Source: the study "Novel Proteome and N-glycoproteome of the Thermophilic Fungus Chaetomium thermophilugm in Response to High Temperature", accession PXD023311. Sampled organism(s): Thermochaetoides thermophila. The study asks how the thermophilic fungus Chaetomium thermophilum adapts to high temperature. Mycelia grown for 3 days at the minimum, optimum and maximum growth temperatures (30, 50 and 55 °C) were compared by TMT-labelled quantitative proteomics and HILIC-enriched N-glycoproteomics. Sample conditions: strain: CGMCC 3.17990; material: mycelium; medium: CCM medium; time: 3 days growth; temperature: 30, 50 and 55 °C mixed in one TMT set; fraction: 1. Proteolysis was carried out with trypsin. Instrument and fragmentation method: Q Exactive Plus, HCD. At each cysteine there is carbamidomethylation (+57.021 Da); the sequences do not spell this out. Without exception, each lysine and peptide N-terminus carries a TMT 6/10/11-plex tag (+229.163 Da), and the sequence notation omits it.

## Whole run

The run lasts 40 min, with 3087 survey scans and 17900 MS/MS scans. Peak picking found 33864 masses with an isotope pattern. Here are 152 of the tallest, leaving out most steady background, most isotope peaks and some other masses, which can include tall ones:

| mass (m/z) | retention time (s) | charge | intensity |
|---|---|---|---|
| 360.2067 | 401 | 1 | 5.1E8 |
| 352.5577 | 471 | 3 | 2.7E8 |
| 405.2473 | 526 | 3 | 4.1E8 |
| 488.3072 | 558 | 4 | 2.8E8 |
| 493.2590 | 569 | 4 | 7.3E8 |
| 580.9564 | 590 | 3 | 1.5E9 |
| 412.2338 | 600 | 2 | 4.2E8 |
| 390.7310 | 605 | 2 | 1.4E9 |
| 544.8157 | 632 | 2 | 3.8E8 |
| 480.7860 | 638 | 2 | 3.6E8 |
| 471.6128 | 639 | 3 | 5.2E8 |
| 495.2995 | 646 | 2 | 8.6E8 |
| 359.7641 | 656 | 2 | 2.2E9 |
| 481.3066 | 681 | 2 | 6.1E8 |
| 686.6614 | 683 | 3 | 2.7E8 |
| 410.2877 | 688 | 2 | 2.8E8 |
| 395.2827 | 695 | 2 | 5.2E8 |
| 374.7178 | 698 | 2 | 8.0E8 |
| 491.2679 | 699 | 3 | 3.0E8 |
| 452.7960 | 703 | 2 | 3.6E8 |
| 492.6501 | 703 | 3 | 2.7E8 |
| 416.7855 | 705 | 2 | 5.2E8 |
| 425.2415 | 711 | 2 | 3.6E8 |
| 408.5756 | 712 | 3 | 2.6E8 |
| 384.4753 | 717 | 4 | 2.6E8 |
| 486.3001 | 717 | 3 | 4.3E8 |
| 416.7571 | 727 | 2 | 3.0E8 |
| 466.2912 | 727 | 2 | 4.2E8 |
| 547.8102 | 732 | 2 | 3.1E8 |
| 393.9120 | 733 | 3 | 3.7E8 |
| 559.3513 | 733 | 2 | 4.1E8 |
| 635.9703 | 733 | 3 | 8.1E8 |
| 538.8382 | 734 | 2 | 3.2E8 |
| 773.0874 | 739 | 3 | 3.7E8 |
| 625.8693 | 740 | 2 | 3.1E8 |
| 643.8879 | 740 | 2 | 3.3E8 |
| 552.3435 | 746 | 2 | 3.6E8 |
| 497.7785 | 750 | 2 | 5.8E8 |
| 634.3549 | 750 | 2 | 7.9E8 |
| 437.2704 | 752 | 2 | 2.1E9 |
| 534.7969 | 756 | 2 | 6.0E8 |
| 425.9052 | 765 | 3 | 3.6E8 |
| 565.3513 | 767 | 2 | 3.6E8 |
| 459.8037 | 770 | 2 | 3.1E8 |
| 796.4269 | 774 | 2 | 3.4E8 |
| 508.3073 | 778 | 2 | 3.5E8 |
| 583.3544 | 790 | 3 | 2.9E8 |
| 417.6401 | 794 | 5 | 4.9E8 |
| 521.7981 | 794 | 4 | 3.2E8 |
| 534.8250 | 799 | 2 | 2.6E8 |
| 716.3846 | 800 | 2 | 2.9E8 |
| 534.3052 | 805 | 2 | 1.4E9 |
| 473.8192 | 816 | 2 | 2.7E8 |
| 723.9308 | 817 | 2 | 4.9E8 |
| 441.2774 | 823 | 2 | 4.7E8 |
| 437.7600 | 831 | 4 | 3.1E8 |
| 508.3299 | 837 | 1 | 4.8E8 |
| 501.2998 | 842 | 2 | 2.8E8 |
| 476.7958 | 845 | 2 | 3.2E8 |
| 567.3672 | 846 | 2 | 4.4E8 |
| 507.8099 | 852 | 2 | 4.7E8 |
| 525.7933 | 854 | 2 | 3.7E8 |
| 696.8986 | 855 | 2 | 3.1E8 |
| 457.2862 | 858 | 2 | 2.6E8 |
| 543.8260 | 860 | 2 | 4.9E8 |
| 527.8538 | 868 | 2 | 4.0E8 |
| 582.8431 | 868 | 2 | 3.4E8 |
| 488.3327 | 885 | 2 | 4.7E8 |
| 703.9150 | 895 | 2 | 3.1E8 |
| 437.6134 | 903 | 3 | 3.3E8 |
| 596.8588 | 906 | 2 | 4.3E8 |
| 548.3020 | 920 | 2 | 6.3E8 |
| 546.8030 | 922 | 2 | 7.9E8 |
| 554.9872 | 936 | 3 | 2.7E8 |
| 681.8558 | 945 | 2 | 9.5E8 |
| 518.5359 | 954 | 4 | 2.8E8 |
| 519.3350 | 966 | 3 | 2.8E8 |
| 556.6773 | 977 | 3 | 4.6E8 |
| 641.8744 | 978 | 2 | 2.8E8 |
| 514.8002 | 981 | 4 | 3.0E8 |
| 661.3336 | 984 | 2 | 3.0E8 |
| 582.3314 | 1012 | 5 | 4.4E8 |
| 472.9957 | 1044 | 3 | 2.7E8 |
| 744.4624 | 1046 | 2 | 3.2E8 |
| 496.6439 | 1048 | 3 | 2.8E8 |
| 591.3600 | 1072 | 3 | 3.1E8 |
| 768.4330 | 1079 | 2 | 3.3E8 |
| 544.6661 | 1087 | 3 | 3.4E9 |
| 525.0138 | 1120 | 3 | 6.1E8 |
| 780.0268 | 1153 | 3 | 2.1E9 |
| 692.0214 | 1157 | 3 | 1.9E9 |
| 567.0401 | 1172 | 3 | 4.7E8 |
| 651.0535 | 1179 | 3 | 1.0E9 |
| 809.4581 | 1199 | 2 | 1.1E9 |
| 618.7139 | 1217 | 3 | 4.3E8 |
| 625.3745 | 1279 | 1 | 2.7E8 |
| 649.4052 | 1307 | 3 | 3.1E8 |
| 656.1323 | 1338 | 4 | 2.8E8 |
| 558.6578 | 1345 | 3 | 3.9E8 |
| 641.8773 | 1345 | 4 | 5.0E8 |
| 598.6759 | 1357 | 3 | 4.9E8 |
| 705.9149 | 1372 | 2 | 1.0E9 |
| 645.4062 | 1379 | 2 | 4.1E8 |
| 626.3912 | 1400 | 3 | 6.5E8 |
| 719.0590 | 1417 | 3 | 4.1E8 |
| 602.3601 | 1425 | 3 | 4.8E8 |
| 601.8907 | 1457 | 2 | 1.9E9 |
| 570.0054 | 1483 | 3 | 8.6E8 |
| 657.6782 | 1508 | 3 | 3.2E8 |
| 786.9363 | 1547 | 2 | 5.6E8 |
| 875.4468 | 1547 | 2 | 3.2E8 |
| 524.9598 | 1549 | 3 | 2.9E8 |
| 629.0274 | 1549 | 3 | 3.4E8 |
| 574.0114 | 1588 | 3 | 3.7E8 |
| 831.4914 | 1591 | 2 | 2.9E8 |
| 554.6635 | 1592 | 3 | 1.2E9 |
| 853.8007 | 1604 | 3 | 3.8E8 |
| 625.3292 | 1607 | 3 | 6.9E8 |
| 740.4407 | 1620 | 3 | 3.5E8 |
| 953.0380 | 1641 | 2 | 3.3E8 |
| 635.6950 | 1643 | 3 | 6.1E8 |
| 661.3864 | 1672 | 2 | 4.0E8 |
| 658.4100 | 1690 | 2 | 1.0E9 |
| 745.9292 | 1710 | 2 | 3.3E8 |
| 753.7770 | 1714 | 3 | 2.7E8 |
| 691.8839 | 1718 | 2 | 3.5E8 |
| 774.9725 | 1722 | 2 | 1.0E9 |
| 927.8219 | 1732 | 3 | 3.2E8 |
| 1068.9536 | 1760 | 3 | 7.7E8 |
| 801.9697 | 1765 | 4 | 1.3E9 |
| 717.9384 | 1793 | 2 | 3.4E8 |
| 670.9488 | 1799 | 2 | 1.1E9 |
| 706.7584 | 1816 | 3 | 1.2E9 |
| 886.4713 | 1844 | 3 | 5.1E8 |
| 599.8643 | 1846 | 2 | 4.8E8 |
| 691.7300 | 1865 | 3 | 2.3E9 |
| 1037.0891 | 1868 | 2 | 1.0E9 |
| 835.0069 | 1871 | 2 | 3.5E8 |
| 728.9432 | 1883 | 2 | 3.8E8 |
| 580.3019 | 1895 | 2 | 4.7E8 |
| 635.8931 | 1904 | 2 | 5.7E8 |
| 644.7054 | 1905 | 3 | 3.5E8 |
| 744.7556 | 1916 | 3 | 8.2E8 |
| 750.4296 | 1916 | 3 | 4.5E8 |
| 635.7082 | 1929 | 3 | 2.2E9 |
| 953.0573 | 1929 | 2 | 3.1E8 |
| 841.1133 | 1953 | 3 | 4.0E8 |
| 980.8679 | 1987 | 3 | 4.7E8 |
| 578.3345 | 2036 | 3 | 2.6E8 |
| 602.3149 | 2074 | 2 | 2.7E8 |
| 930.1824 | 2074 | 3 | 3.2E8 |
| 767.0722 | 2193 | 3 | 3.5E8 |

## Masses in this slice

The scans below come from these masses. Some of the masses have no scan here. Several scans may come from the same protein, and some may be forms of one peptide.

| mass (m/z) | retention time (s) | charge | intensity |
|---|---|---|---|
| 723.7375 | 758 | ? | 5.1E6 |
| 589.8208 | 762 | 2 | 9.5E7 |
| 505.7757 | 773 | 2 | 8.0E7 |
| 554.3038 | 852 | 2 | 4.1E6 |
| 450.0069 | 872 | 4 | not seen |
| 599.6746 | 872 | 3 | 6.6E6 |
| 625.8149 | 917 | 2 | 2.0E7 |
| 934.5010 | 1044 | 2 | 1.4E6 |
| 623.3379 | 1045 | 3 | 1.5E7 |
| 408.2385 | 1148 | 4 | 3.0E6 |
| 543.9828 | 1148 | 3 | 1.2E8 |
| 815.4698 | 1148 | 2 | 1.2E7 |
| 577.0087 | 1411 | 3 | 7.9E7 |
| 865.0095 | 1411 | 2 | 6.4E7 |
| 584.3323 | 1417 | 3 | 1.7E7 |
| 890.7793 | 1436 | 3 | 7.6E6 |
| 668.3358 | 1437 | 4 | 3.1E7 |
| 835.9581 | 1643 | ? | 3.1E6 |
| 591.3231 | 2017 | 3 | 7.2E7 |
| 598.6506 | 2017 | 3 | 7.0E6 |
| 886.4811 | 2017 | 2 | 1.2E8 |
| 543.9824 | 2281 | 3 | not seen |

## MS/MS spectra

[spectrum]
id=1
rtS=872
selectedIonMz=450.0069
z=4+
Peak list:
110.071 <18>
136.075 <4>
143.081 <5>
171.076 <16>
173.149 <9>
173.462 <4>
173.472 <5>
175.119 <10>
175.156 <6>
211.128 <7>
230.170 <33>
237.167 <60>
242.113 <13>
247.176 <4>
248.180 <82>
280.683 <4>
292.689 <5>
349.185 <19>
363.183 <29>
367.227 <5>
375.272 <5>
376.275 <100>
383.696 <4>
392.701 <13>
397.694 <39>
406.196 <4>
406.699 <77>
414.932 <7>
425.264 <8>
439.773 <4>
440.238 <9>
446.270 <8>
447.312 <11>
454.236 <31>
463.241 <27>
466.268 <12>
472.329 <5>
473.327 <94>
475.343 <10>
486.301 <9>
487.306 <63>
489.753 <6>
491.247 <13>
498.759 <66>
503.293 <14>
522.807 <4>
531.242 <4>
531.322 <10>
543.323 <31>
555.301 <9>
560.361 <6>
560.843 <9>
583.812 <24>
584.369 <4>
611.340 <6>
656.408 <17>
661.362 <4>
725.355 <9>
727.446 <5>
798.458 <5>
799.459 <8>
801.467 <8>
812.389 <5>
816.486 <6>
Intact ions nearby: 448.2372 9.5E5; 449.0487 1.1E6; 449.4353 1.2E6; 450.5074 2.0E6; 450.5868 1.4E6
Explained peaks: 376.28 [y1 +K], 473.33 [y2 +P], 237.17 [y2++], 560.36 [y3 +S], 280.68 [y3++], 491.25 [b2 +CT], 725.36 [b4 +PH], 363.18 [b4++], 812.39 [b5 +S], 406.70 [b5++], 463.24 [b6++ +I], 498.76 [b7++ +A], 555.30 [b8++ +L], 583.81 [b9++ +G], 397.69 [b5-H2O++], 454.24 [b6-H2O++], 489.75 [b7-H2O++], 110.07 [Imm-H], 230.17 [cleaved tag]
Putative peptide: CTPHSIALGASPK
Confidence in the match: 99%
Lower-ranked matches: none found

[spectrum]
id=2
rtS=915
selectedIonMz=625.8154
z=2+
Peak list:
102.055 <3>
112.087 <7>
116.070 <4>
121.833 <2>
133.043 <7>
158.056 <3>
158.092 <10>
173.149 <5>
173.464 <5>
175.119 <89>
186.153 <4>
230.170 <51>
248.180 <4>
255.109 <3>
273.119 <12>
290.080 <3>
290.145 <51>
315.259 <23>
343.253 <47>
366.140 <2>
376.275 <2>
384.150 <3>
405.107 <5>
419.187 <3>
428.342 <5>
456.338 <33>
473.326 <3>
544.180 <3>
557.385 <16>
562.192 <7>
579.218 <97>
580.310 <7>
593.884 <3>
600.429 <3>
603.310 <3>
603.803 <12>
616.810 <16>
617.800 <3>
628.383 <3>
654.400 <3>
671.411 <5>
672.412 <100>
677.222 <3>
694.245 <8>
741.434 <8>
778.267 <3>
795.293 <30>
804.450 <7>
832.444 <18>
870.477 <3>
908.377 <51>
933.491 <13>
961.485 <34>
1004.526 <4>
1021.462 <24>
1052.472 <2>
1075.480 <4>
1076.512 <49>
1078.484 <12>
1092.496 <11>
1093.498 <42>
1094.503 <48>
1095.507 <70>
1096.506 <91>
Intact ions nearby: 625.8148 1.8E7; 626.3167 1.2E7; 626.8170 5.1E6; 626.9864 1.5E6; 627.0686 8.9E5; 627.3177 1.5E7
Explained peaks: 175.12 [y1 +R], 290.15 [y2 +D], 419.19 [y3 +E], 579.22 [y4 +C], 694.25 [y5 +D], 795.29 [y6 +T], 908.38 [y7 +I], 343.25 [b1 +L], 456.34 [b2 +I], 557.39 [b3 +T], 672.41 [b4 +D], 832.44 [b5 +C], 961.49 [b6 +E], 1076.51 [b7 +D], 158.09 [y1-NH3], 273.12 [y2-NH3], 562.19 [y4-NH3], 677.22 [y5-NH3], 778.27 [y6-NH3], 654.40 [b4-H2O], 315.26 [a1], 428.34 [a2], 804.45 [a5], 933.49 [a6], 616.81 [precursor-H2O++], 290.08 [internal CE], 405.11 [internal DCE], 102.06 [Imm-E], 112.09 [Imm-R-NH3], 133.04 [Imm-C(cam)], 230.17 [cleaved tag]
Putative peptide: LITDCEDR
Confidence in the match: 99%
Lower-ranked matches: none found

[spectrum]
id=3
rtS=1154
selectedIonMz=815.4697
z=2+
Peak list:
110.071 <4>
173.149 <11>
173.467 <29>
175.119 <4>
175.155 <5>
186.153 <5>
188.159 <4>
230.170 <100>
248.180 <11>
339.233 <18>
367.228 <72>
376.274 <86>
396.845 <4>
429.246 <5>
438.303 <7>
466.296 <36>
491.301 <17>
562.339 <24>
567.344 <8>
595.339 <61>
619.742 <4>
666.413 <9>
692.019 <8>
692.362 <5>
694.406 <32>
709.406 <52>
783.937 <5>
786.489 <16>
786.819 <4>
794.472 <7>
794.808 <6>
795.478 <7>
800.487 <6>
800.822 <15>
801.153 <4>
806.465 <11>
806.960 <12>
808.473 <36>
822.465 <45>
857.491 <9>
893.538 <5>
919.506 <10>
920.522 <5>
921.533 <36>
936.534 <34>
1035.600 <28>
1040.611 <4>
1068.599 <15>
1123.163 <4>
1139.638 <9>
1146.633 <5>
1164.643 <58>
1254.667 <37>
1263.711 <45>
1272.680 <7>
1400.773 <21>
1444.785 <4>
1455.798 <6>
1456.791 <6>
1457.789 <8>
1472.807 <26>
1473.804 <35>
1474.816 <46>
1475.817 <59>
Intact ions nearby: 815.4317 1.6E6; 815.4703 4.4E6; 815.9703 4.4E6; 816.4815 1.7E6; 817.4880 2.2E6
Explained peaks: 376.27 [y1 +K], 491.30 [y2 +D], 562.34 [y3 +A], 709.41 [y4 +F], 808.47 [y5 +V], 936.53 [y6 +Q], 1035.60 [y7 +V], 1164.64 [y8 +E], 1263.71 [y9 +V], 367.23 [b1 +H], 466.30 [b2 +V], 595.34 [b3 +E], 694.41 [b4 +V], 822.47 [b5 +Q], 921.53 [b6 +V], 1068.60 [b7 +F], 1139.64 [b8 +A], 1254.67 [b9 +D], 919.51 [y6-NH3], 1146.63 [y8-H2O], 339.23 [a1], 438.30 [a2], 567.34 [a3], 666.41 [a4], 794.47 [a5], 893.54 [a6], 1040.61 [a7], 806.47 [precursor-H2O++], 806.96 [precursor-NH3++], 110.07 [Imm-H], 230.17 [cleaved tag]
Putative peptide: HVEVQVFADK
Confidence in the match: 99%
Lower-ranked matches: none found

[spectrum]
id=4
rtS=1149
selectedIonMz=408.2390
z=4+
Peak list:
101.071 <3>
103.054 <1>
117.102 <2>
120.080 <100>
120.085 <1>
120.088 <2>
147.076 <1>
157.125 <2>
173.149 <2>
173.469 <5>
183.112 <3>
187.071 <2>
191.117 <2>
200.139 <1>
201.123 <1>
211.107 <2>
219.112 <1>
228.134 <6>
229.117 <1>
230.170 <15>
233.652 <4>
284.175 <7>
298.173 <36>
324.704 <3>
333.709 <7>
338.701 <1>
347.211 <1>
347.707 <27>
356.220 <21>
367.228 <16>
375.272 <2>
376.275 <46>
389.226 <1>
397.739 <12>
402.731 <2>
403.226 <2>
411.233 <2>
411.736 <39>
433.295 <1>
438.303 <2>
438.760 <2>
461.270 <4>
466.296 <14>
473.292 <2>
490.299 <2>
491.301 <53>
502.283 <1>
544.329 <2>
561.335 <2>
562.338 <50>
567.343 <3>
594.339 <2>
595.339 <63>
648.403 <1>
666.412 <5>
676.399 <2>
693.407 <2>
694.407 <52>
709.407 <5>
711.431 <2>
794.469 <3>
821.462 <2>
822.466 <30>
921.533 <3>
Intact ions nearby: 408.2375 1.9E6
The same neutral mass as scan 3, at another charge and at about the same time. Shared peaks include scan 3's b3, b4, b5, b6, y1, y2, y3 and y4.
Explained peaks: 376.28 [y1 +K], 491.30 [y2 +D], 562.34 [y3 +A], 709.41 [y4 +F], 367.23 [b1 +H], 466.30 [b2 +V], 233.65 [b2++], 595.34 [b3 +E], 298.17 [b3++], 694.41 [b4 +V], 347.71 [b4++], 822.47 [b5 +Q], 411.74 [b5++], 921.53 [b6 +V], 461.27 [b6++], 473.29 [y2-H2O], 544.33 [y3-H2O], 676.40 [b4-H2O], 338.70 [b4-H2O++], 402.73 [b5-H2O++], 403.23 [b5-NH3++], 438.30 [a2], 567.34 [a3], 666.41 [a4], 794.47 [a5], 187.07 [internal AD], 191.12 [internal FA-CO], 200.14 [internal VQ-CO], 201.12 [internal VE-CO], 211.11 [internal VE-H2O], 219.11 [internal FA], 228.13 [internal VQ], 229.12 [internal VE], 101.07 [Imm-Q], 120.08 [Imm-F], 230.17 [cleaved tag]
Putative peptide: HVEVQVFADK
Confidence in the match: 99%
Lower-ranked matches: none found

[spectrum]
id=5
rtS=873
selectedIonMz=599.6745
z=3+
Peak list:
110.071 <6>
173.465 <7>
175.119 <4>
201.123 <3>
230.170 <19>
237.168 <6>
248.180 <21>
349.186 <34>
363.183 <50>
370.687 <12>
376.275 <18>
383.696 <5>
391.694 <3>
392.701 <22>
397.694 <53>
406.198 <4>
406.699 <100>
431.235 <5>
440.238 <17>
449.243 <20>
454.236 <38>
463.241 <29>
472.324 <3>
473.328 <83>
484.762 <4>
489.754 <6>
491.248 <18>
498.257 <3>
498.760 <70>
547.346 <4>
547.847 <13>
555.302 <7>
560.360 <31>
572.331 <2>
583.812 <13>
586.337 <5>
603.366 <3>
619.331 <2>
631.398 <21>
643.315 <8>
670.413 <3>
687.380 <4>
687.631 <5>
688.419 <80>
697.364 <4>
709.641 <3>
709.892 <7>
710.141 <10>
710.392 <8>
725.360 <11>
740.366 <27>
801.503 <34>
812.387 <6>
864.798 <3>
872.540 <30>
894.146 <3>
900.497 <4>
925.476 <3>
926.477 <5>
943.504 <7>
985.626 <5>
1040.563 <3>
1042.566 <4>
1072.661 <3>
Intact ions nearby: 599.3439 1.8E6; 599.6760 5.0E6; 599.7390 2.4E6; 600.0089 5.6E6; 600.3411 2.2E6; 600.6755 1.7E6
The same neutral mass as scan 1, at another charge and at about the same time. The peaks in common include scan 1's b6++, b7++, b8++, b9++, y1, y2, y2++ and y3.
Explained peaks: 376.28 [y1 +K], 473.33 [y2 +P], 237.17 [y2++], 560.36 [y3 +S], 631.40 [y4 +A], 688.42 [y5 +G], 801.50 [y6 +L], 872.54 [y7 +A], 985.63 [y8 +I], 1072.66 [y9 +S], 491.25 [b2 +CT], 725.36 [b4 +PH], 363.18 [b4++], 812.39 [b5 +S], 406.70 [b5++], 925.48 [b6 +I], 463.24 [b6++], 498.76 [b7++ +A], 555.30 [b8++ +L], 583.81 [b9++ +G], 619.33 [b10++ +A], 670.41 [y5-H2O], 397.69 [b5-H2O++], 454.24 [b6-H2O++], 489.75 [b7-H2O++], 697.36 [a4], 201.12 [internal SI], 110.07 [Imm-H], 230.17 [cleaved tag]
Putative peptide: CTPHSIALGASPK
Confidence in the match: 99%
Lower-ranked matches: none found

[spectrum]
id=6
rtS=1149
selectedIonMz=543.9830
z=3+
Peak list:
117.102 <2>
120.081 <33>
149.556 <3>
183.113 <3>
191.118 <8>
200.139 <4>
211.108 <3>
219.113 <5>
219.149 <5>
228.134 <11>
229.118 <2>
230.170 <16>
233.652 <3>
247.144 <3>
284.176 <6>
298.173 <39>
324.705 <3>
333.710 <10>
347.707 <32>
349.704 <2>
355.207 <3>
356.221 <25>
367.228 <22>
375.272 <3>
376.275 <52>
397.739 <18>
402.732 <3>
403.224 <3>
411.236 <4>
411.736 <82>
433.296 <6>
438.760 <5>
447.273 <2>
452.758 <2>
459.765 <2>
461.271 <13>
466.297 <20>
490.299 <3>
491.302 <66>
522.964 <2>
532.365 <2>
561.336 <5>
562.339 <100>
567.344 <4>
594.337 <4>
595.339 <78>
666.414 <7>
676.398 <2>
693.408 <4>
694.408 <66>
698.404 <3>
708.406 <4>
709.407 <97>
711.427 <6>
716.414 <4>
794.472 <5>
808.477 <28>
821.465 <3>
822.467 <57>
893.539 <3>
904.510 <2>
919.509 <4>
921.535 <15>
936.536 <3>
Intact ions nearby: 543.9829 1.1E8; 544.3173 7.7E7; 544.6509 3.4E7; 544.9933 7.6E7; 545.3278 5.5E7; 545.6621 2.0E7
The same neutral mass as scan 4, at another charge and at about the same time. Recurring here: that scan's b5, b5++, b6, b6++, y1, y2, y3 and y4.
Explained peaks: 376.28 [y1 +K], 491.30 [y2 +D], 562.34 [y3 +A], 709.41 [y4 +F], 355.21 [y4++], 808.48 [y5 +V], 936.54 [y6 +Q], 367.23 [b1 +H], 466.30 [b2 +V], 233.65 [b2++], 595.34 [b3 +E], 298.17 [b3++], 694.41 [b4 +V], 347.71 [b4++], 822.47 [b5 +Q], 411.74 [b5++], 921.54 [b6 +V], 461.27 [b6++], 919.51 [y6-NH3], 459.77 [y6-H2O++], 676.40 [b4-H2O], 402.73 [b5-H2O++], 403.22 [b5-NH3++], 904.51 [b6-NH3], 452.76 [b6-NH3++], 567.34 [a3], 666.41 [a4], 794.47 [a5], 893.54 [a6], 191.12 [internal FA-CO], 200.14 [internal VQ-CO], 211.11 [internal VE-H2O], 219.11 [internal FA], 219.15 [internal VF-CO], 228.13 [internal VQ], 229.12 [internal VE], 247.14 [internal VF], 120.08 [Imm-F], 230.17 [cleaved tag]
Putative peptide: HVEVQVFADK
Confidence in the match: 99%
Lower-ranked matches: none found

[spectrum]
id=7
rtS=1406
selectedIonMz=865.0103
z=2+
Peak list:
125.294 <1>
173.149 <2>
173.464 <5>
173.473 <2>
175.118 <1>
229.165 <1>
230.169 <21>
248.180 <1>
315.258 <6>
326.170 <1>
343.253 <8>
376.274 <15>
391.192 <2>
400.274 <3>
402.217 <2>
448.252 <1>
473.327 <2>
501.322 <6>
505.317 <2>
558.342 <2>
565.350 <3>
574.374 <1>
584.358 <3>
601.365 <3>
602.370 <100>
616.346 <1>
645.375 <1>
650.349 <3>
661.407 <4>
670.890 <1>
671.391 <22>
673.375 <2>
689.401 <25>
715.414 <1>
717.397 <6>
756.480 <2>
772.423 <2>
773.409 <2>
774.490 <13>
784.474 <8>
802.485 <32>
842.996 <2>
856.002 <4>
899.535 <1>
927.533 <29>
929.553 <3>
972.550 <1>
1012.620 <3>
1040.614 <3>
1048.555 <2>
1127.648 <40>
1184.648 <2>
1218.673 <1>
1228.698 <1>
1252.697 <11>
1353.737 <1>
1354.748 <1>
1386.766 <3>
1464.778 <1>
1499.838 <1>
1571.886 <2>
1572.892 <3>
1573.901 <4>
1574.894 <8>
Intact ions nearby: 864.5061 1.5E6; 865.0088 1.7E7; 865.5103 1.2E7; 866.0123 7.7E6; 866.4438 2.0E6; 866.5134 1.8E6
Explained peaks: 376.27 [y1 +K], 505.32 [y2 +E], 717.40 [y4 +DP], 927.53 [y6 +PI], 1040.61 [y7 +I], 1228.70 [y9 +TS], 1386.77 [y11 +GT], 343.25 [b1 +I], 400.27 [b2 +G], 501.32 [b3 +T], 602.37 [b4 +T], 689.40 [b5 +S], 802.49 [b6 +I], 899.54 [b7 +P], 1012.62 [b8 +I], 1127.65 [b9 +D], 1353.74 [b11 +PE], 584.36 [b4-H2O], 671.39 [b5-H2O], 784.47 [b6-H2O], 315.26 [a1], 473.33 [a3], 574.37 [a4], 661.41 [a5], 774.49 [a6], 856.00 [precursor-H2O++], 326.17 [internal PID], 230.17 [cleaved tag], 1354.75 [b11 13C]
Putative peptide: IGTTSIPIDPEK
Confidence in the match: 99%
Lower-ranked matches: none found

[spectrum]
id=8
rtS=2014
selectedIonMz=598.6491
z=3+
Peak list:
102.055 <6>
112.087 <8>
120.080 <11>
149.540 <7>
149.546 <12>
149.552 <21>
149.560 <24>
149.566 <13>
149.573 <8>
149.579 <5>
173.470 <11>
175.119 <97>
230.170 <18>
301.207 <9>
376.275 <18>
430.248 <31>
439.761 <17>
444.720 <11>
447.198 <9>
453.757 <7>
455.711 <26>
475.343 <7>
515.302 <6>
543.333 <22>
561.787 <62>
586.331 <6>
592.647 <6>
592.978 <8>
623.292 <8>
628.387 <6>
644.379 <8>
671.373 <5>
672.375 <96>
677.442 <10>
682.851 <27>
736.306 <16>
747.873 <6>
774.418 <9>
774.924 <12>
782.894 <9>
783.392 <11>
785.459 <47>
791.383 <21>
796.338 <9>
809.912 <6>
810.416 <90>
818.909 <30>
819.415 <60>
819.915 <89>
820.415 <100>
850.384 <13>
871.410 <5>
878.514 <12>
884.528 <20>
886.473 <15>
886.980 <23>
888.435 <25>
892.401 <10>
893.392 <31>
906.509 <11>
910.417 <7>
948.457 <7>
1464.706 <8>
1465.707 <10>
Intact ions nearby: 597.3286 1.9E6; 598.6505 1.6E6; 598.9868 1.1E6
Explained peaks: no ion series assigned
Putative peptide: no confident match

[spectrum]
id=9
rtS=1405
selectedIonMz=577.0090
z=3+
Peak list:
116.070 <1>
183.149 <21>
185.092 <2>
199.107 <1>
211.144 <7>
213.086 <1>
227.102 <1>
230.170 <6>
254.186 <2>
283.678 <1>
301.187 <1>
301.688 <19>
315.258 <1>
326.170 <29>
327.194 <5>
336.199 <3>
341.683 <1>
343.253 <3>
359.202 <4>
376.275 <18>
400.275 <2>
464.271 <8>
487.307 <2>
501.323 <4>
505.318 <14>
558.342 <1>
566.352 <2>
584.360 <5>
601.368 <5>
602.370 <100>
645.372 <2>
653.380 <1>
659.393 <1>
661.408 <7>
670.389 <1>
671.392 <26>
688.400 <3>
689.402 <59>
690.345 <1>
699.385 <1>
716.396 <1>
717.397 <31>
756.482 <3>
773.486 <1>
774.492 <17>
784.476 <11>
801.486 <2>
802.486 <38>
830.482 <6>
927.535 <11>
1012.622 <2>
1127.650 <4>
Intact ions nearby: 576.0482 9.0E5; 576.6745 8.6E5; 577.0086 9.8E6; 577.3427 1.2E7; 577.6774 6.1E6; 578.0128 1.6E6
Same neutral mass as scan 7, in a different charge state and at about the same time. The peaks in common include that scan's b5, b6, b8, b9, y1, y2, y4 and y6.
Explained peaks: 376.28 [y1 +K], 505.32 [y2 +E], 301.69 [y3++ +P], 717.40 [y4 +D], 359.20 [y4++], 830.48 [y5 +I], 927.54 [y6 +P], 464.27 [y6++], 343.25 [b1 +I], 400.28 [b2 +G], 501.32 [b3 +T], 602.37 [b4 +T], 689.40 [b5 +S], 802.49 [b6 +I], 1012.62 [b8 +PI], 1127.65 [b9 +D], 487.31 [y2-H2O], 699.39 [y4-H2O], 584.36 [b4-H2O], 671.39 [b5-H2O], 784.48 [b6-H2O], 315.26 [a1], 661.41 [a5], 774.49 [a6], 183.15 [internal IP-CO], 185.09 [internal DP-CO], 199.11 [internal PE-CO], 211.14 [internal IP], 213.09 [internal DP], 227.10 [internal PE], 326.17 [internal PID], 230.17 [cleaved tag]
Putative peptide: IGTTSIPIDPEK
Confidence in the match: 99%
Lower-ranked matches: none found

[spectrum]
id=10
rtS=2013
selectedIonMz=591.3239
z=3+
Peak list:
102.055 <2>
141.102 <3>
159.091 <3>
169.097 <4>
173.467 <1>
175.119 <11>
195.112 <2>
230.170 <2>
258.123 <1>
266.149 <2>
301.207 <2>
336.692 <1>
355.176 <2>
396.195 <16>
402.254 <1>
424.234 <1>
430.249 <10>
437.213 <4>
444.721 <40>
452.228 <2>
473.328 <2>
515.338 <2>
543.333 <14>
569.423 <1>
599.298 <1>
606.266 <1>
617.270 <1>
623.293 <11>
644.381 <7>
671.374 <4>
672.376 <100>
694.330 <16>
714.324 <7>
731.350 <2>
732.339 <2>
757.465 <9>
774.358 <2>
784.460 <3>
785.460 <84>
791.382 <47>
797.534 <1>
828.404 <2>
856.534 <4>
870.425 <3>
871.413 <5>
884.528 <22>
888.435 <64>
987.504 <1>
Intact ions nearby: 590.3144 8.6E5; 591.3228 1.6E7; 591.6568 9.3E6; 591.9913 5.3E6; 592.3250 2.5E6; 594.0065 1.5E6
Explained peaks: 175.12 [y1 +R], 437.21 [y3 +FD], 623.29 [y4 +W], 694.33 [y5 +A], 791.38 [y6 +P], 396.20 [y6++], 888.44 [y7 +P], 444.72 [y7++], 987.50 [y8 +V], 301.21 [b1 +A], 430.25 [b2 +E], 543.33 [b3 +L], 672.38 [b4 +E], 785.46 [b5 +L], 884.53 [b6 +V], 606.27 [y4-NH3], 774.36 [y6-NH3], 870.43 [y7-H2O], 871.41 [y7-NH3], 402.25 [a2], 515.34 [a3], 644.38 [a4], 757.47 [a5], 856.53 [a6], 141.10 [internal PA-CO], 169.10 [internal PA], 195.11 [internal PP], 258.12 [internal AW], 266.15 [internal PPA], 355.18 [internal PAW], 452.23 [internal PPAW], 599.30 [internal PPAWF], 617.27 [internal PAWFD], 714.32 [internal PPAWFD], 102.06 [Imm-E], 159.09 [Imm-W], 230.17 [cleaved tag]
Putative peptide: AELELVPPAWFDR
Confidence in the match: 99%
Lower-ranked matches: none found

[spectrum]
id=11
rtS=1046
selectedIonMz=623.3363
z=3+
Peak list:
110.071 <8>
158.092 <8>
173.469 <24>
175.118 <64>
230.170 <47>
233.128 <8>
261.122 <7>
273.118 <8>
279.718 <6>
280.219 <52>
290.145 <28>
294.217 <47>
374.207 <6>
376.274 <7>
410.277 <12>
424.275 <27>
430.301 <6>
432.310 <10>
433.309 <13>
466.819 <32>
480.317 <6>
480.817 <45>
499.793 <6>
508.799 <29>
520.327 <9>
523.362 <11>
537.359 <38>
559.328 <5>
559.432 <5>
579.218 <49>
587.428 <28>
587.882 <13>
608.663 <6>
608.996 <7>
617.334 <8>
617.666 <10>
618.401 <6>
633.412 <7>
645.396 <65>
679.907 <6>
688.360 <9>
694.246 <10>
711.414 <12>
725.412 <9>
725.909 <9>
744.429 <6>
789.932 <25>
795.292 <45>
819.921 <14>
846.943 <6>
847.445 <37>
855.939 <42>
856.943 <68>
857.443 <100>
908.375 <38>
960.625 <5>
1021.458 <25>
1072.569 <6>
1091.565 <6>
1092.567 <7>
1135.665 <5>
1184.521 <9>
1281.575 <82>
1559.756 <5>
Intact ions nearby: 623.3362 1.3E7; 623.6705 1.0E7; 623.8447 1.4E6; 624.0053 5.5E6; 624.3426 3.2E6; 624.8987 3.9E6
Compared with scan 2, the neutral mass is about 617.37 Da heavier. The peaks in common include scan 2's y1, y2, y4, y5, y6 and y7. Shifted by that mass: that scan's b1 to 960.63 (b4 here).
Explained peaks: 175.12 [y1 +R], 290.15 [y2 +D], 579.22 [y4 +CE], 694.25 [y5 +D], 795.29 [y6 +T], 908.38 [y7 +I], 1021.46 [y8 +L], 1184.52 [y9 +Y], 1281.58 [y10 +P], 587.43 [b1 +K], 294.22 [b1++], 424.28 [b3++ +PY], 960.63 [b4 +L], 480.82 [b4++], 537.36 [b5++ +I], 587.88 [b6++ +T], 645.40 [b7++ +D], 725.41 [b8++ +C], 789.93 [b9++ +E], 847.45 [b10++ +D], 158.09 [y1-NH3], 273.12 [y2-NH3], 559.43 [a1], 617.33 [precursor-H2O+++], 617.67 [precursor-NH3+++], 233.13 [internal PY-CO], 261.12 [internal PY], 374.21 [internal PYL], 230.17 [cleaved tag], 725.91 [b8++ 13C]
Putative peptide: KPYLITDCEDR
Confidence in the match: 99%
Lower-ranked matches: none found

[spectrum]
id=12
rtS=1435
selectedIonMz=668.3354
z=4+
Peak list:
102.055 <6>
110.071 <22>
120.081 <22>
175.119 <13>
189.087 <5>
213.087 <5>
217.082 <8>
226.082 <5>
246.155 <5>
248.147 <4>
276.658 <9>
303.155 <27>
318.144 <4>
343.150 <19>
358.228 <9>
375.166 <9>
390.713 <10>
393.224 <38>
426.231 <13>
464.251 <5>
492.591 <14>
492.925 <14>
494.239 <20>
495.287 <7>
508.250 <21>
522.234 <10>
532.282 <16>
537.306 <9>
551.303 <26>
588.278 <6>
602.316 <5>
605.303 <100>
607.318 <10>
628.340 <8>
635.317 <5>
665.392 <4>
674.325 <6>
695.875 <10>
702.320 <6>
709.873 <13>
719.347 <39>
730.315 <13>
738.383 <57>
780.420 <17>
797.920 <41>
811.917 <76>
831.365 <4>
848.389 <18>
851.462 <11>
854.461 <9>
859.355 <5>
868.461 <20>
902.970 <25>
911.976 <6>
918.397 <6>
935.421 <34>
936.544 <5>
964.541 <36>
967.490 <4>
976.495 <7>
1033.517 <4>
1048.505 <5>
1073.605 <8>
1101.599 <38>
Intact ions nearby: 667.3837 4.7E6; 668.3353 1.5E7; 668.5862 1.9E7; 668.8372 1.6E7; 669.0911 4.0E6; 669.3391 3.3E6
Explained peaks: 175.12 [y1 +R], 246.16 [y2 +A], 393.22 [y3 +F], 508.25 [y4 +D], 605.30 [y5 +P], 303.16 [y5++], 719.35 [y6 +N], 848.39 [y7 +E], 935.42 [y8 +S], 1048.51 [y9 +L], 358.23 [b1 +Q], 495.29 [b2 +H], 248.15 [b2++], 276.66 [b3++ +G], 665.39 [b4 +I], 780.42 [b5 +D], 390.71 [b5++], 851.46 [b6 +A], 426.23 [b6++], 964.54 [b7 +L], 1101.60 [b8 +H], 551.30 [b8++], 628.34 [b10++ +PG], 709.87 [b11++ +Y], 738.38 [b12++ +G], 492.59 [b12+++], 811.92 [b13++ +F], 868.46 [b14++ +L], 911.98 [b15++ +S], 976.50 [b16++ +E], 1033.52 [b17++ +N], 588.28 [y5-NH3], 702.32 [y6-NH3], 831.37 [y7-NH3], 918.40 [y8-NH3], 902.97 [b15-H2O++], 967.49 [b16-H2O++], 936.54 [a7], 1073.61 [a8], 189.09 [internal SE-CO], 213.09 [internal PD], 217.08 [internal SE], 318.14 [internal PGY], 375.17 [internal PGYG], 522.23 [internal PGYGF], 635.32 [internal PGYGFL], 102.06 [Imm-E], 110.07 [Imm-H], 120.08 [Imm-F], 492.93 [b12+++ 13C]
Putative peptide: QHGIDALHPGYGFLSENPDFAR
Confidence in the match: 99%
Lower-ranked matches: none found

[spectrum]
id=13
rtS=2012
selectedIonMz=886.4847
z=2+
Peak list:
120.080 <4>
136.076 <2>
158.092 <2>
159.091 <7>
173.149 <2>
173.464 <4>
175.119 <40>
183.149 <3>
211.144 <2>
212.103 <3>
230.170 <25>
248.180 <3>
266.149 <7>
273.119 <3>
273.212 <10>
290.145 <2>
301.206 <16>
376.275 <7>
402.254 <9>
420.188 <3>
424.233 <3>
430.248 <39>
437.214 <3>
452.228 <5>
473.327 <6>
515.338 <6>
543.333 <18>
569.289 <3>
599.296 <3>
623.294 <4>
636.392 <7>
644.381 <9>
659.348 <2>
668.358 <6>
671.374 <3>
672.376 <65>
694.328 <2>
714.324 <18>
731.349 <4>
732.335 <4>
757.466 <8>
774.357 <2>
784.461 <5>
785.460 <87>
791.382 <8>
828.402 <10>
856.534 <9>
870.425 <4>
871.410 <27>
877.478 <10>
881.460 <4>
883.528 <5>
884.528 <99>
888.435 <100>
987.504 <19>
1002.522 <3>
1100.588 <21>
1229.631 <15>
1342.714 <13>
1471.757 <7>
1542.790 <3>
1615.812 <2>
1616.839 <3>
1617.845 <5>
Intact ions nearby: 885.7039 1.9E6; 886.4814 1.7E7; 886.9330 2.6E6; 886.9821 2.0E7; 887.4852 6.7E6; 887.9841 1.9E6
Same neutral mass as scan 10, in a different charge state and at about the same time. Shared peaks include scan 10's b6, y1, y3, y4, y5, y6, y7 and y8.
Explained peaks: 175.12 [y1 +R], 290.15 [y2 +D], 437.21 [y3 +F], 623.29 [y4 +W], 694.33 [y5 +A], 791.38 [y6 +P], 888.44 [y7 +P], 987.50 [y8 +V], 1100.59 [y9 +L], 1229.63 [y10 +E], 1342.71 [y11 +L], 1471.76 [y12 +E], 301.21 [b1 +A], 430.25 [b2 +E], 543.33 [b3 +L], 672.38 [b4 +E], 785.46 [b5 +L], 884.53 [b6 +V], 158.09 [y1-NH3], 273.12 [y2-NH3], 420.19 [y3-NH3], 774.36 [y6-NH3], 870.43 [y7-H2O], 871.41 [y7-NH3], 273.21 [a1], 402.25 [a2], 515.34 [a3], 644.38 [a4], 757.47 [a5], 856.53 [a6], 877.48 [precursor-H2O++], 266.15 [internal PPA], 452.23 [internal PPAW], 599.30 [internal PPAWF], 714.32 [internal PPAWFD], 120.08 [Imm-F], 159.09 [Imm-W], 230.17 [cleaved tag]
Putative peptide: AELELVPPAWFDR
Confidence in the match: 99%
Lower-ranked matches: none found

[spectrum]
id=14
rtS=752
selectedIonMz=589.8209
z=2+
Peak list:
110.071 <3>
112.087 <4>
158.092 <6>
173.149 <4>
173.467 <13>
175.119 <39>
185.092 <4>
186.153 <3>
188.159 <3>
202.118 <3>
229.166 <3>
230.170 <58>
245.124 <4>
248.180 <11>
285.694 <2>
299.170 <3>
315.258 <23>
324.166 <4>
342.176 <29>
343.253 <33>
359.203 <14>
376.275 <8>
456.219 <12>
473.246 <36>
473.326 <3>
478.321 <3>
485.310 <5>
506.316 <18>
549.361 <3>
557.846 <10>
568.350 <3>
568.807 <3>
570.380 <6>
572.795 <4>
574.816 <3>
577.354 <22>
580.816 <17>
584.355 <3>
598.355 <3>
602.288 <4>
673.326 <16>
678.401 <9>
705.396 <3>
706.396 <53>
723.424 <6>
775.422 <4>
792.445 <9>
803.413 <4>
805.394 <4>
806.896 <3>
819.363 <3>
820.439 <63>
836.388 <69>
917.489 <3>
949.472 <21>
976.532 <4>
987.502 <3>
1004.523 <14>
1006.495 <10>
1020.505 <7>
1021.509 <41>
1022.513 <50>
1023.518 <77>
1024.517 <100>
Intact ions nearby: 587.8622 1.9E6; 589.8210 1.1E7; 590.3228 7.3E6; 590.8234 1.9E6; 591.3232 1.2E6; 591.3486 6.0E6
Explained peaks: 175.12 [y1 +R], 359.20 [y3 +PS], 473.25 [y4 +N], 602.29 [y5 +E], 673.33 [y6 +A], 836.39 [y7 +Y], 343.25 [b1 +I], 506.32 [b2 +Y], 577.35 [b3 +A], 706.40 [b4 +E], 820.44 [b5 +N], 917.49 [b6 +P], 1004.52 [b7 +S], 158.09 [y1-NH3], 245.12 [y2-NH3], 342.18 [y3-NH3], 456.22 [y4-NH3], 819.36 [y7-NH3], 803.41 [b5-NH3], 987.50 [b7-NH3], 315.26 [a1], 478.32 [a2], 549.36 [a3], 678.40 [a4], 792.45 [a5], 976.53 [a7], 580.82 [precursor-H2O++], 185.09 [internal PS], 112.09 [Imm-R-NH3], 230.17 [cleaved tag]
Putative peptide: IYAENPSR
Confidence in the match: 99%
Lower-ranked matches: none found

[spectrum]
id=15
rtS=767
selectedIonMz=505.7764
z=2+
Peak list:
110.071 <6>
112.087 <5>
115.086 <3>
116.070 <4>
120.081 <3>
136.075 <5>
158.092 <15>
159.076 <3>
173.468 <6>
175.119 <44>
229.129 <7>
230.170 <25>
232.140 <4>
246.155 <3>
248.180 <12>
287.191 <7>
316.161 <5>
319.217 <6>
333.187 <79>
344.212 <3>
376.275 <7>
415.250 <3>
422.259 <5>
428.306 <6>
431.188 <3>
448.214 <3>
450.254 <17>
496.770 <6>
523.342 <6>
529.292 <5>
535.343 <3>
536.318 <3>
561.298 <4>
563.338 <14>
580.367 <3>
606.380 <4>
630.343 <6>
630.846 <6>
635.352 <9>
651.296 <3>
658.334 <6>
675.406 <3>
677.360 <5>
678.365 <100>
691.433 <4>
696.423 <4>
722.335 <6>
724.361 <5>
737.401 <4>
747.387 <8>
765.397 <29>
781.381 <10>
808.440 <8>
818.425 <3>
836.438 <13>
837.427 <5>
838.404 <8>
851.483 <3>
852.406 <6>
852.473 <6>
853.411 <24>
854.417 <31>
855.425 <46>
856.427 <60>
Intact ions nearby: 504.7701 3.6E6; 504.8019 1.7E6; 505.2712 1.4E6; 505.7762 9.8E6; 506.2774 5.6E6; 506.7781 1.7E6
Explained peaks: 175.12 [y1 +R], 246.16 [y2 +A], 333.19 [y3 +S], 448.21 [y4 +D], 561.30 [y5 +L], 724.36 [y6 +Y], 287.19 [b1 +G], 450.25 [b2 +Y], 563.34 [b3 +L], 678.37 [b4 +D], 765.40 [b5 +S], 836.44 [b6 +A], 158.09 [y1-NH3], 229.13 [y2-NH3], 316.16 [y3-NH3], 431.19 [y4-NH3], 747.39 [b5-H2O], 818.43 [b6-H2O], 422.26 [a2], 535.34 [a3], 737.40 [a5], 808.44 [a6], 496.77 [precursor-H2O++], 159.08 [internal SA], 112.09 [Imm-R-NH3], 136.08 [Imm-Y], 230.17 [cleaved tag]
Putative peptide: GYLDSAR
Confidence in the match: 99%
Lower-ranked matches: none found

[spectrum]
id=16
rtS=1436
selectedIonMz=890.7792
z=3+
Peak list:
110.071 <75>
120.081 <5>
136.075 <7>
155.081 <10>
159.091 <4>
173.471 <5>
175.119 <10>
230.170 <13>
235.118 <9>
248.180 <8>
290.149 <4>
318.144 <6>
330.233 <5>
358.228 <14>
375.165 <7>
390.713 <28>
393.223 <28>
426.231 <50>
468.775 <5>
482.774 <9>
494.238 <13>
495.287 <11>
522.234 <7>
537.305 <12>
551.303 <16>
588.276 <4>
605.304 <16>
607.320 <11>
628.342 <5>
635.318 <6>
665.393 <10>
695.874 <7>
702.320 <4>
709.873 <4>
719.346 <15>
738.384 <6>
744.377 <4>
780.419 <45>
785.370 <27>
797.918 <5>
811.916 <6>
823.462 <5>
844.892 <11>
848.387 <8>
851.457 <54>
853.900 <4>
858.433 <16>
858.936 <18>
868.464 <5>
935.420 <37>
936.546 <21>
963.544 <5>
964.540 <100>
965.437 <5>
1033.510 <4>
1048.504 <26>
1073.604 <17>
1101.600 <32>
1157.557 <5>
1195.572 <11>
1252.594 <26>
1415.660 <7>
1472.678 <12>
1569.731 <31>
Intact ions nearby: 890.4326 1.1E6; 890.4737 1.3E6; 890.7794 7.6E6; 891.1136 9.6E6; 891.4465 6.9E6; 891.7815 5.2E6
The same neutral mass as scan 12, at another charge and at about the same time. The peaks in common include scan 12's b17++, y1, y3, y5, y6, y7, y8 and y9.
Explained peaks: 175.12 [y1 +R], 393.22 [y3 +FA], 605.30 [y5 +PD], 719.35 [y6 +N], 848.39 [y7 +E], 935.42 [y8 +S], 1048.50 [y9 +L], 1195.57 [y10 +F], 1252.59 [y11 +G], 1415.66 [y12 +Y], 1472.68 [y13 +G], 1569.73 [y14 +P], 785.37 [y14++], 853.90 [y15++ +H], 358.23 [b1 +Q], 495.29 [b2 +H], 665.39 [b4 +GI], 780.42 [b5 +D], 390.71 [b5++], 851.46 [b6 +A], 426.23 [b6++], 964.54 [b7 +L], 482.77 [b7++], 1101.60 [b8 +H], 551.30 [b8++], 628.34 [b10++ +PG], 709.87 [b11++ +Y], 738.38 [b12++ +G], 811.92 [b13++ +F], 868.46 [b14++ +L], 1033.51 [b17++ +SEN], 588.28 [y5-NH3], 702.32 [y6-NH3], 844.89 [y15-H2O++], 330.23 [a1], 823.46 [a6], 936.55 [a7], 1073.60 [a8], 155.08 [internal PG], 235.12 [internal HP], 318.14 [internal PGY], 375.17 [internal PGYG], 522.23 [internal PGYGF], 635.32 [internal PGYGFL], 110.07 [Imm-H], 120.08 [Imm-F], 136.08 [Imm-Y], 230.17 [cleaved tag]
Putative peptide: QHGIDALHPGYGFLSENPDFAR
Confidence in the match: 99%
Lower-ranked matches: none found

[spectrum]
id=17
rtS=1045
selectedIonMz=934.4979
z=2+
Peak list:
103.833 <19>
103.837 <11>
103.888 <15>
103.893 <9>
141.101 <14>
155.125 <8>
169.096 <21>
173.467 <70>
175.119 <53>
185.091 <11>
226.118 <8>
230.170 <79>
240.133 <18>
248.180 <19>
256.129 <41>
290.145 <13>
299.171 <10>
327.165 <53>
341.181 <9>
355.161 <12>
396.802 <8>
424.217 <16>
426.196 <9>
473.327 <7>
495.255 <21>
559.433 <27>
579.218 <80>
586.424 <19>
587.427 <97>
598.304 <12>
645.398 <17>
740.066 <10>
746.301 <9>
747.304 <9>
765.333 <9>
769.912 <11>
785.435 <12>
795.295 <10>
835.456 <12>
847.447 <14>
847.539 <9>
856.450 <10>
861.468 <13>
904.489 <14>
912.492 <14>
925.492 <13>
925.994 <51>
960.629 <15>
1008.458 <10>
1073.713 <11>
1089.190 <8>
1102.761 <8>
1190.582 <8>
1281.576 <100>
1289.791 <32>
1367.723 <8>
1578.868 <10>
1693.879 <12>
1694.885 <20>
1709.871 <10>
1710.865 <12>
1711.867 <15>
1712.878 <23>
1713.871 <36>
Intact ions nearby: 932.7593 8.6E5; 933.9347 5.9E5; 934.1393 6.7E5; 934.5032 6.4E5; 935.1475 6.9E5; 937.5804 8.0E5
Same neutral mass as scan 11, in a different charge state and at about the same time. The peaks in common include scan 11's b4, b7++, b10++, y1, y2, y4, y6 and y10.
Explained peaks: 175.12 [y1 +R], 290.15 [y2 +D], 579.22 [y4 +CE], 795.30 [y6 +TD], 1281.58 [y10], 587.43 [b1 +K], 847.54 [b3 +PY], 960.63 [b4 +L], 1073.71 [b5 +I], 1289.79 [b7 +TD], 645.40 [b7++], 1578.87 [b9 +CE], 1693.88 [b10 +D], 847.45 [b10++], 559.43 [a1], 925.49 [precursor-H2O++], 925.99 [precursor-NH3++], 230.17 [cleaved tag], 1694.89 [b10 13C]
Putative peptide: KPYLITDCEDR
Confidence in the match: 99%
Lower-ranked matches: none found

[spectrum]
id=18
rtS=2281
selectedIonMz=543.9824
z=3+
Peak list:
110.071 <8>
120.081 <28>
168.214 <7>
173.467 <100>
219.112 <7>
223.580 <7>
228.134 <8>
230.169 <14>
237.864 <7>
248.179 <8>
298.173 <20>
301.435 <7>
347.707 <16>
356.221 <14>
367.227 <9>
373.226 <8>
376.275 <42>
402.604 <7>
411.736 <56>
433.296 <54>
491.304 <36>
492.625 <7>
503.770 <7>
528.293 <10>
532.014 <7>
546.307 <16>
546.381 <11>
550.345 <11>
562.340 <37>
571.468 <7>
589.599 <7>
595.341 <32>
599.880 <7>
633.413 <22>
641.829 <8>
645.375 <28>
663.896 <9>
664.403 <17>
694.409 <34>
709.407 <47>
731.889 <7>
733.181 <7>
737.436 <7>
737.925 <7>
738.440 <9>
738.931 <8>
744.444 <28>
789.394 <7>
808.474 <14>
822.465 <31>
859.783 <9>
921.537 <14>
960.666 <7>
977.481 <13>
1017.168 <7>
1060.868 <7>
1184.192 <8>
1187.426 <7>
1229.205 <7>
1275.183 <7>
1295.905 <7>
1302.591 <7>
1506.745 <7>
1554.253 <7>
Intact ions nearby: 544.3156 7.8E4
Same neutral mass as scan 3, in a different charge state, but 19 min later. The peaks in common include that scan's b4, b5, b6, y1, y2, y3, y4 and y5.
Explained peaks: 376.28 [y1 +K], 491.30 [y2 +D], 562.34 [y3 +A], 709.41 [y4 +F], 808.47 [y5 +V], 367.23 [b1 +H], 595.34 [b3 +VE], 298.17 [b3++], 694.41 [b4 +V], 347.71 [b4++], 822.47 [b5 +Q], 411.74 [b5++], 921.54 [b6 +V], 219.11 [internal FA], 228.13 [internal VQ], 110.07 [Imm-H], 120.08 [Imm-F], 230.17 [cleaved tag]
Putative peptide: HVEVQVFADK
Confidence in the match: 99%
Lower-ranked matches: none found

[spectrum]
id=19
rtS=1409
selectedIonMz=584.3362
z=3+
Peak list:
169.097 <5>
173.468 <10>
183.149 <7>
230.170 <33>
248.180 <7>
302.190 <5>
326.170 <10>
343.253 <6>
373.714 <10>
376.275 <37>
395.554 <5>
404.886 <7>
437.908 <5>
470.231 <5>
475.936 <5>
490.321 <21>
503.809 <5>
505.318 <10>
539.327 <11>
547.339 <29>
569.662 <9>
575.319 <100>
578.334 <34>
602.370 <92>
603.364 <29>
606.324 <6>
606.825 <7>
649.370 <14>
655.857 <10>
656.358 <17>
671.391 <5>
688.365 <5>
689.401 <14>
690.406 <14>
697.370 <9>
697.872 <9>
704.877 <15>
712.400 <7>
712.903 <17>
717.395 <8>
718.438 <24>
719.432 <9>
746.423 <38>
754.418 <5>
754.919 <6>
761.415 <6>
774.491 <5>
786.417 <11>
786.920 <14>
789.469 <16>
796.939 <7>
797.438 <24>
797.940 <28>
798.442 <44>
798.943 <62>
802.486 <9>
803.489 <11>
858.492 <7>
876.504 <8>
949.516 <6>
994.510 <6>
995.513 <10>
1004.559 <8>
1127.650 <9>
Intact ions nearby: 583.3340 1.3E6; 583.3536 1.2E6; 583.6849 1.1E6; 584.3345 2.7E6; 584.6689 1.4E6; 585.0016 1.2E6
Relative to scan 7, this peptide measures about 21.98 Da heavier. Shared peaks include scan 7's b1, b4, b5, b6, y1 and y2. Shifted by that mass: scan 7's y6 to 949.52.
Explained peaks: 376.28 [y1 +K], 505.32 [y2 +E], 949.52 [y6], 575.32 [y8++ +SI], 704.88 [y11++ +GTT], 343.25 [b1 +I], 602.37 [b4 +GTT], 689.40 [b5 +S], 802.49 [b6 +I], 671.39 [b5-H2O], 774.49 [a6], 578.33 [precursor-H2O+++], 230.17 [cleaved tag]
Putative peptide: IGTTSIPIDPEK and a sodium ion in place of a proton (+21.982 Da), position not fixed by the fragments
Confidence in the match: 90%
Lower-ranked matches: none found

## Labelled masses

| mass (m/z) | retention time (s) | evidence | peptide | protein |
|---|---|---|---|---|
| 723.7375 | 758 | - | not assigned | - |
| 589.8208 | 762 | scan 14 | IYAENPSR | Acetyl-CoA hydrolase (G0S1X1) |
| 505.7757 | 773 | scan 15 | GYLDSAR | Acetyl-CoA hydrolase (G0S1X1) |
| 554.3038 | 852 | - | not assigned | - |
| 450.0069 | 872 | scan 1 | CTPHSIALGASPK | Acetyl-CoA hydrolase (G0S1X1) |
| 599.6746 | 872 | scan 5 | CTPHSIALGASPK | Acetyl-CoA hydrolase (G0S1X1) |
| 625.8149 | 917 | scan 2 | LITDCEDR | Acetyl-CoA hydrolase (G0S1X1) |
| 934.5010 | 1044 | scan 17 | KPYLITDCEDR | Acetyl-CoA hydrolase (G0S1X1) |
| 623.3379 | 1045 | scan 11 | KPYLITDCEDR | Acetyl-CoA hydrolase (G0S1X1) |
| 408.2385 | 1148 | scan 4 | HVEVQVFADK | Acetyl-CoA hydrolase (G0S1X1) |
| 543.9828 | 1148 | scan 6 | HVEVQVFADK | Acetyl-CoA hydrolase (G0S1X1) |
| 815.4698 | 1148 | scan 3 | HVEVQVFADK | Acetyl-CoA hydrolase (G0S1X1) |
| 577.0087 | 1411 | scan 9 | IGTTSIPIDPEK | Acetyl-CoA hydrolase (G0S1X1) |
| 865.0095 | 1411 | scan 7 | IGTTSIPIDPEK | Acetyl-CoA hydrolase (G0S1X1) |
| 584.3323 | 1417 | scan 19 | IGTTSIPIDPEK with a sodium ion in place of a proton (+21.982 Da) (unlocalised) | Acetyl-CoA hydrolase (G0S1X1) |
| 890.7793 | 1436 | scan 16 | QHGIDALHPGYGFLSENPDFAR | Acetyl-CoA hydrolase (G0S1X1) |
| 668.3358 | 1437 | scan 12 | QHGIDALHPGYGFLSENPDFAR | Acetyl-CoA hydrolase (G0S1X1) |
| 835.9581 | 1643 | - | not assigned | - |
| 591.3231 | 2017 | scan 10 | AELELVPPAWFDR | Acetyl-CoA hydrolase (G0S1X1) |
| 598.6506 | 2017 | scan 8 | not assigned | - |
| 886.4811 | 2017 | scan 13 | AELELVPPAWFDR | Acetyl-CoA hydrolase (G0S1X1) |
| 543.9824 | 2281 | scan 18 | HVEVQVFADK | Acetyl-CoA hydrolase (G0S1X1) |

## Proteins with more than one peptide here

- Scans 1, 2, 3, 4, 5, 6, 7, 9, 10, 11, 12, 13, 14, 15, 16, 17, 18 and 19: 9 peptides of Acetyl-CoA hydrolase (CTHT_0015140, G0S1X1, Chaetomium thermophilum). These scans cover residues 204-226, 736-755, 762-783, 900-909, 1036-1043 and 1297-1309 of its 1587 residues.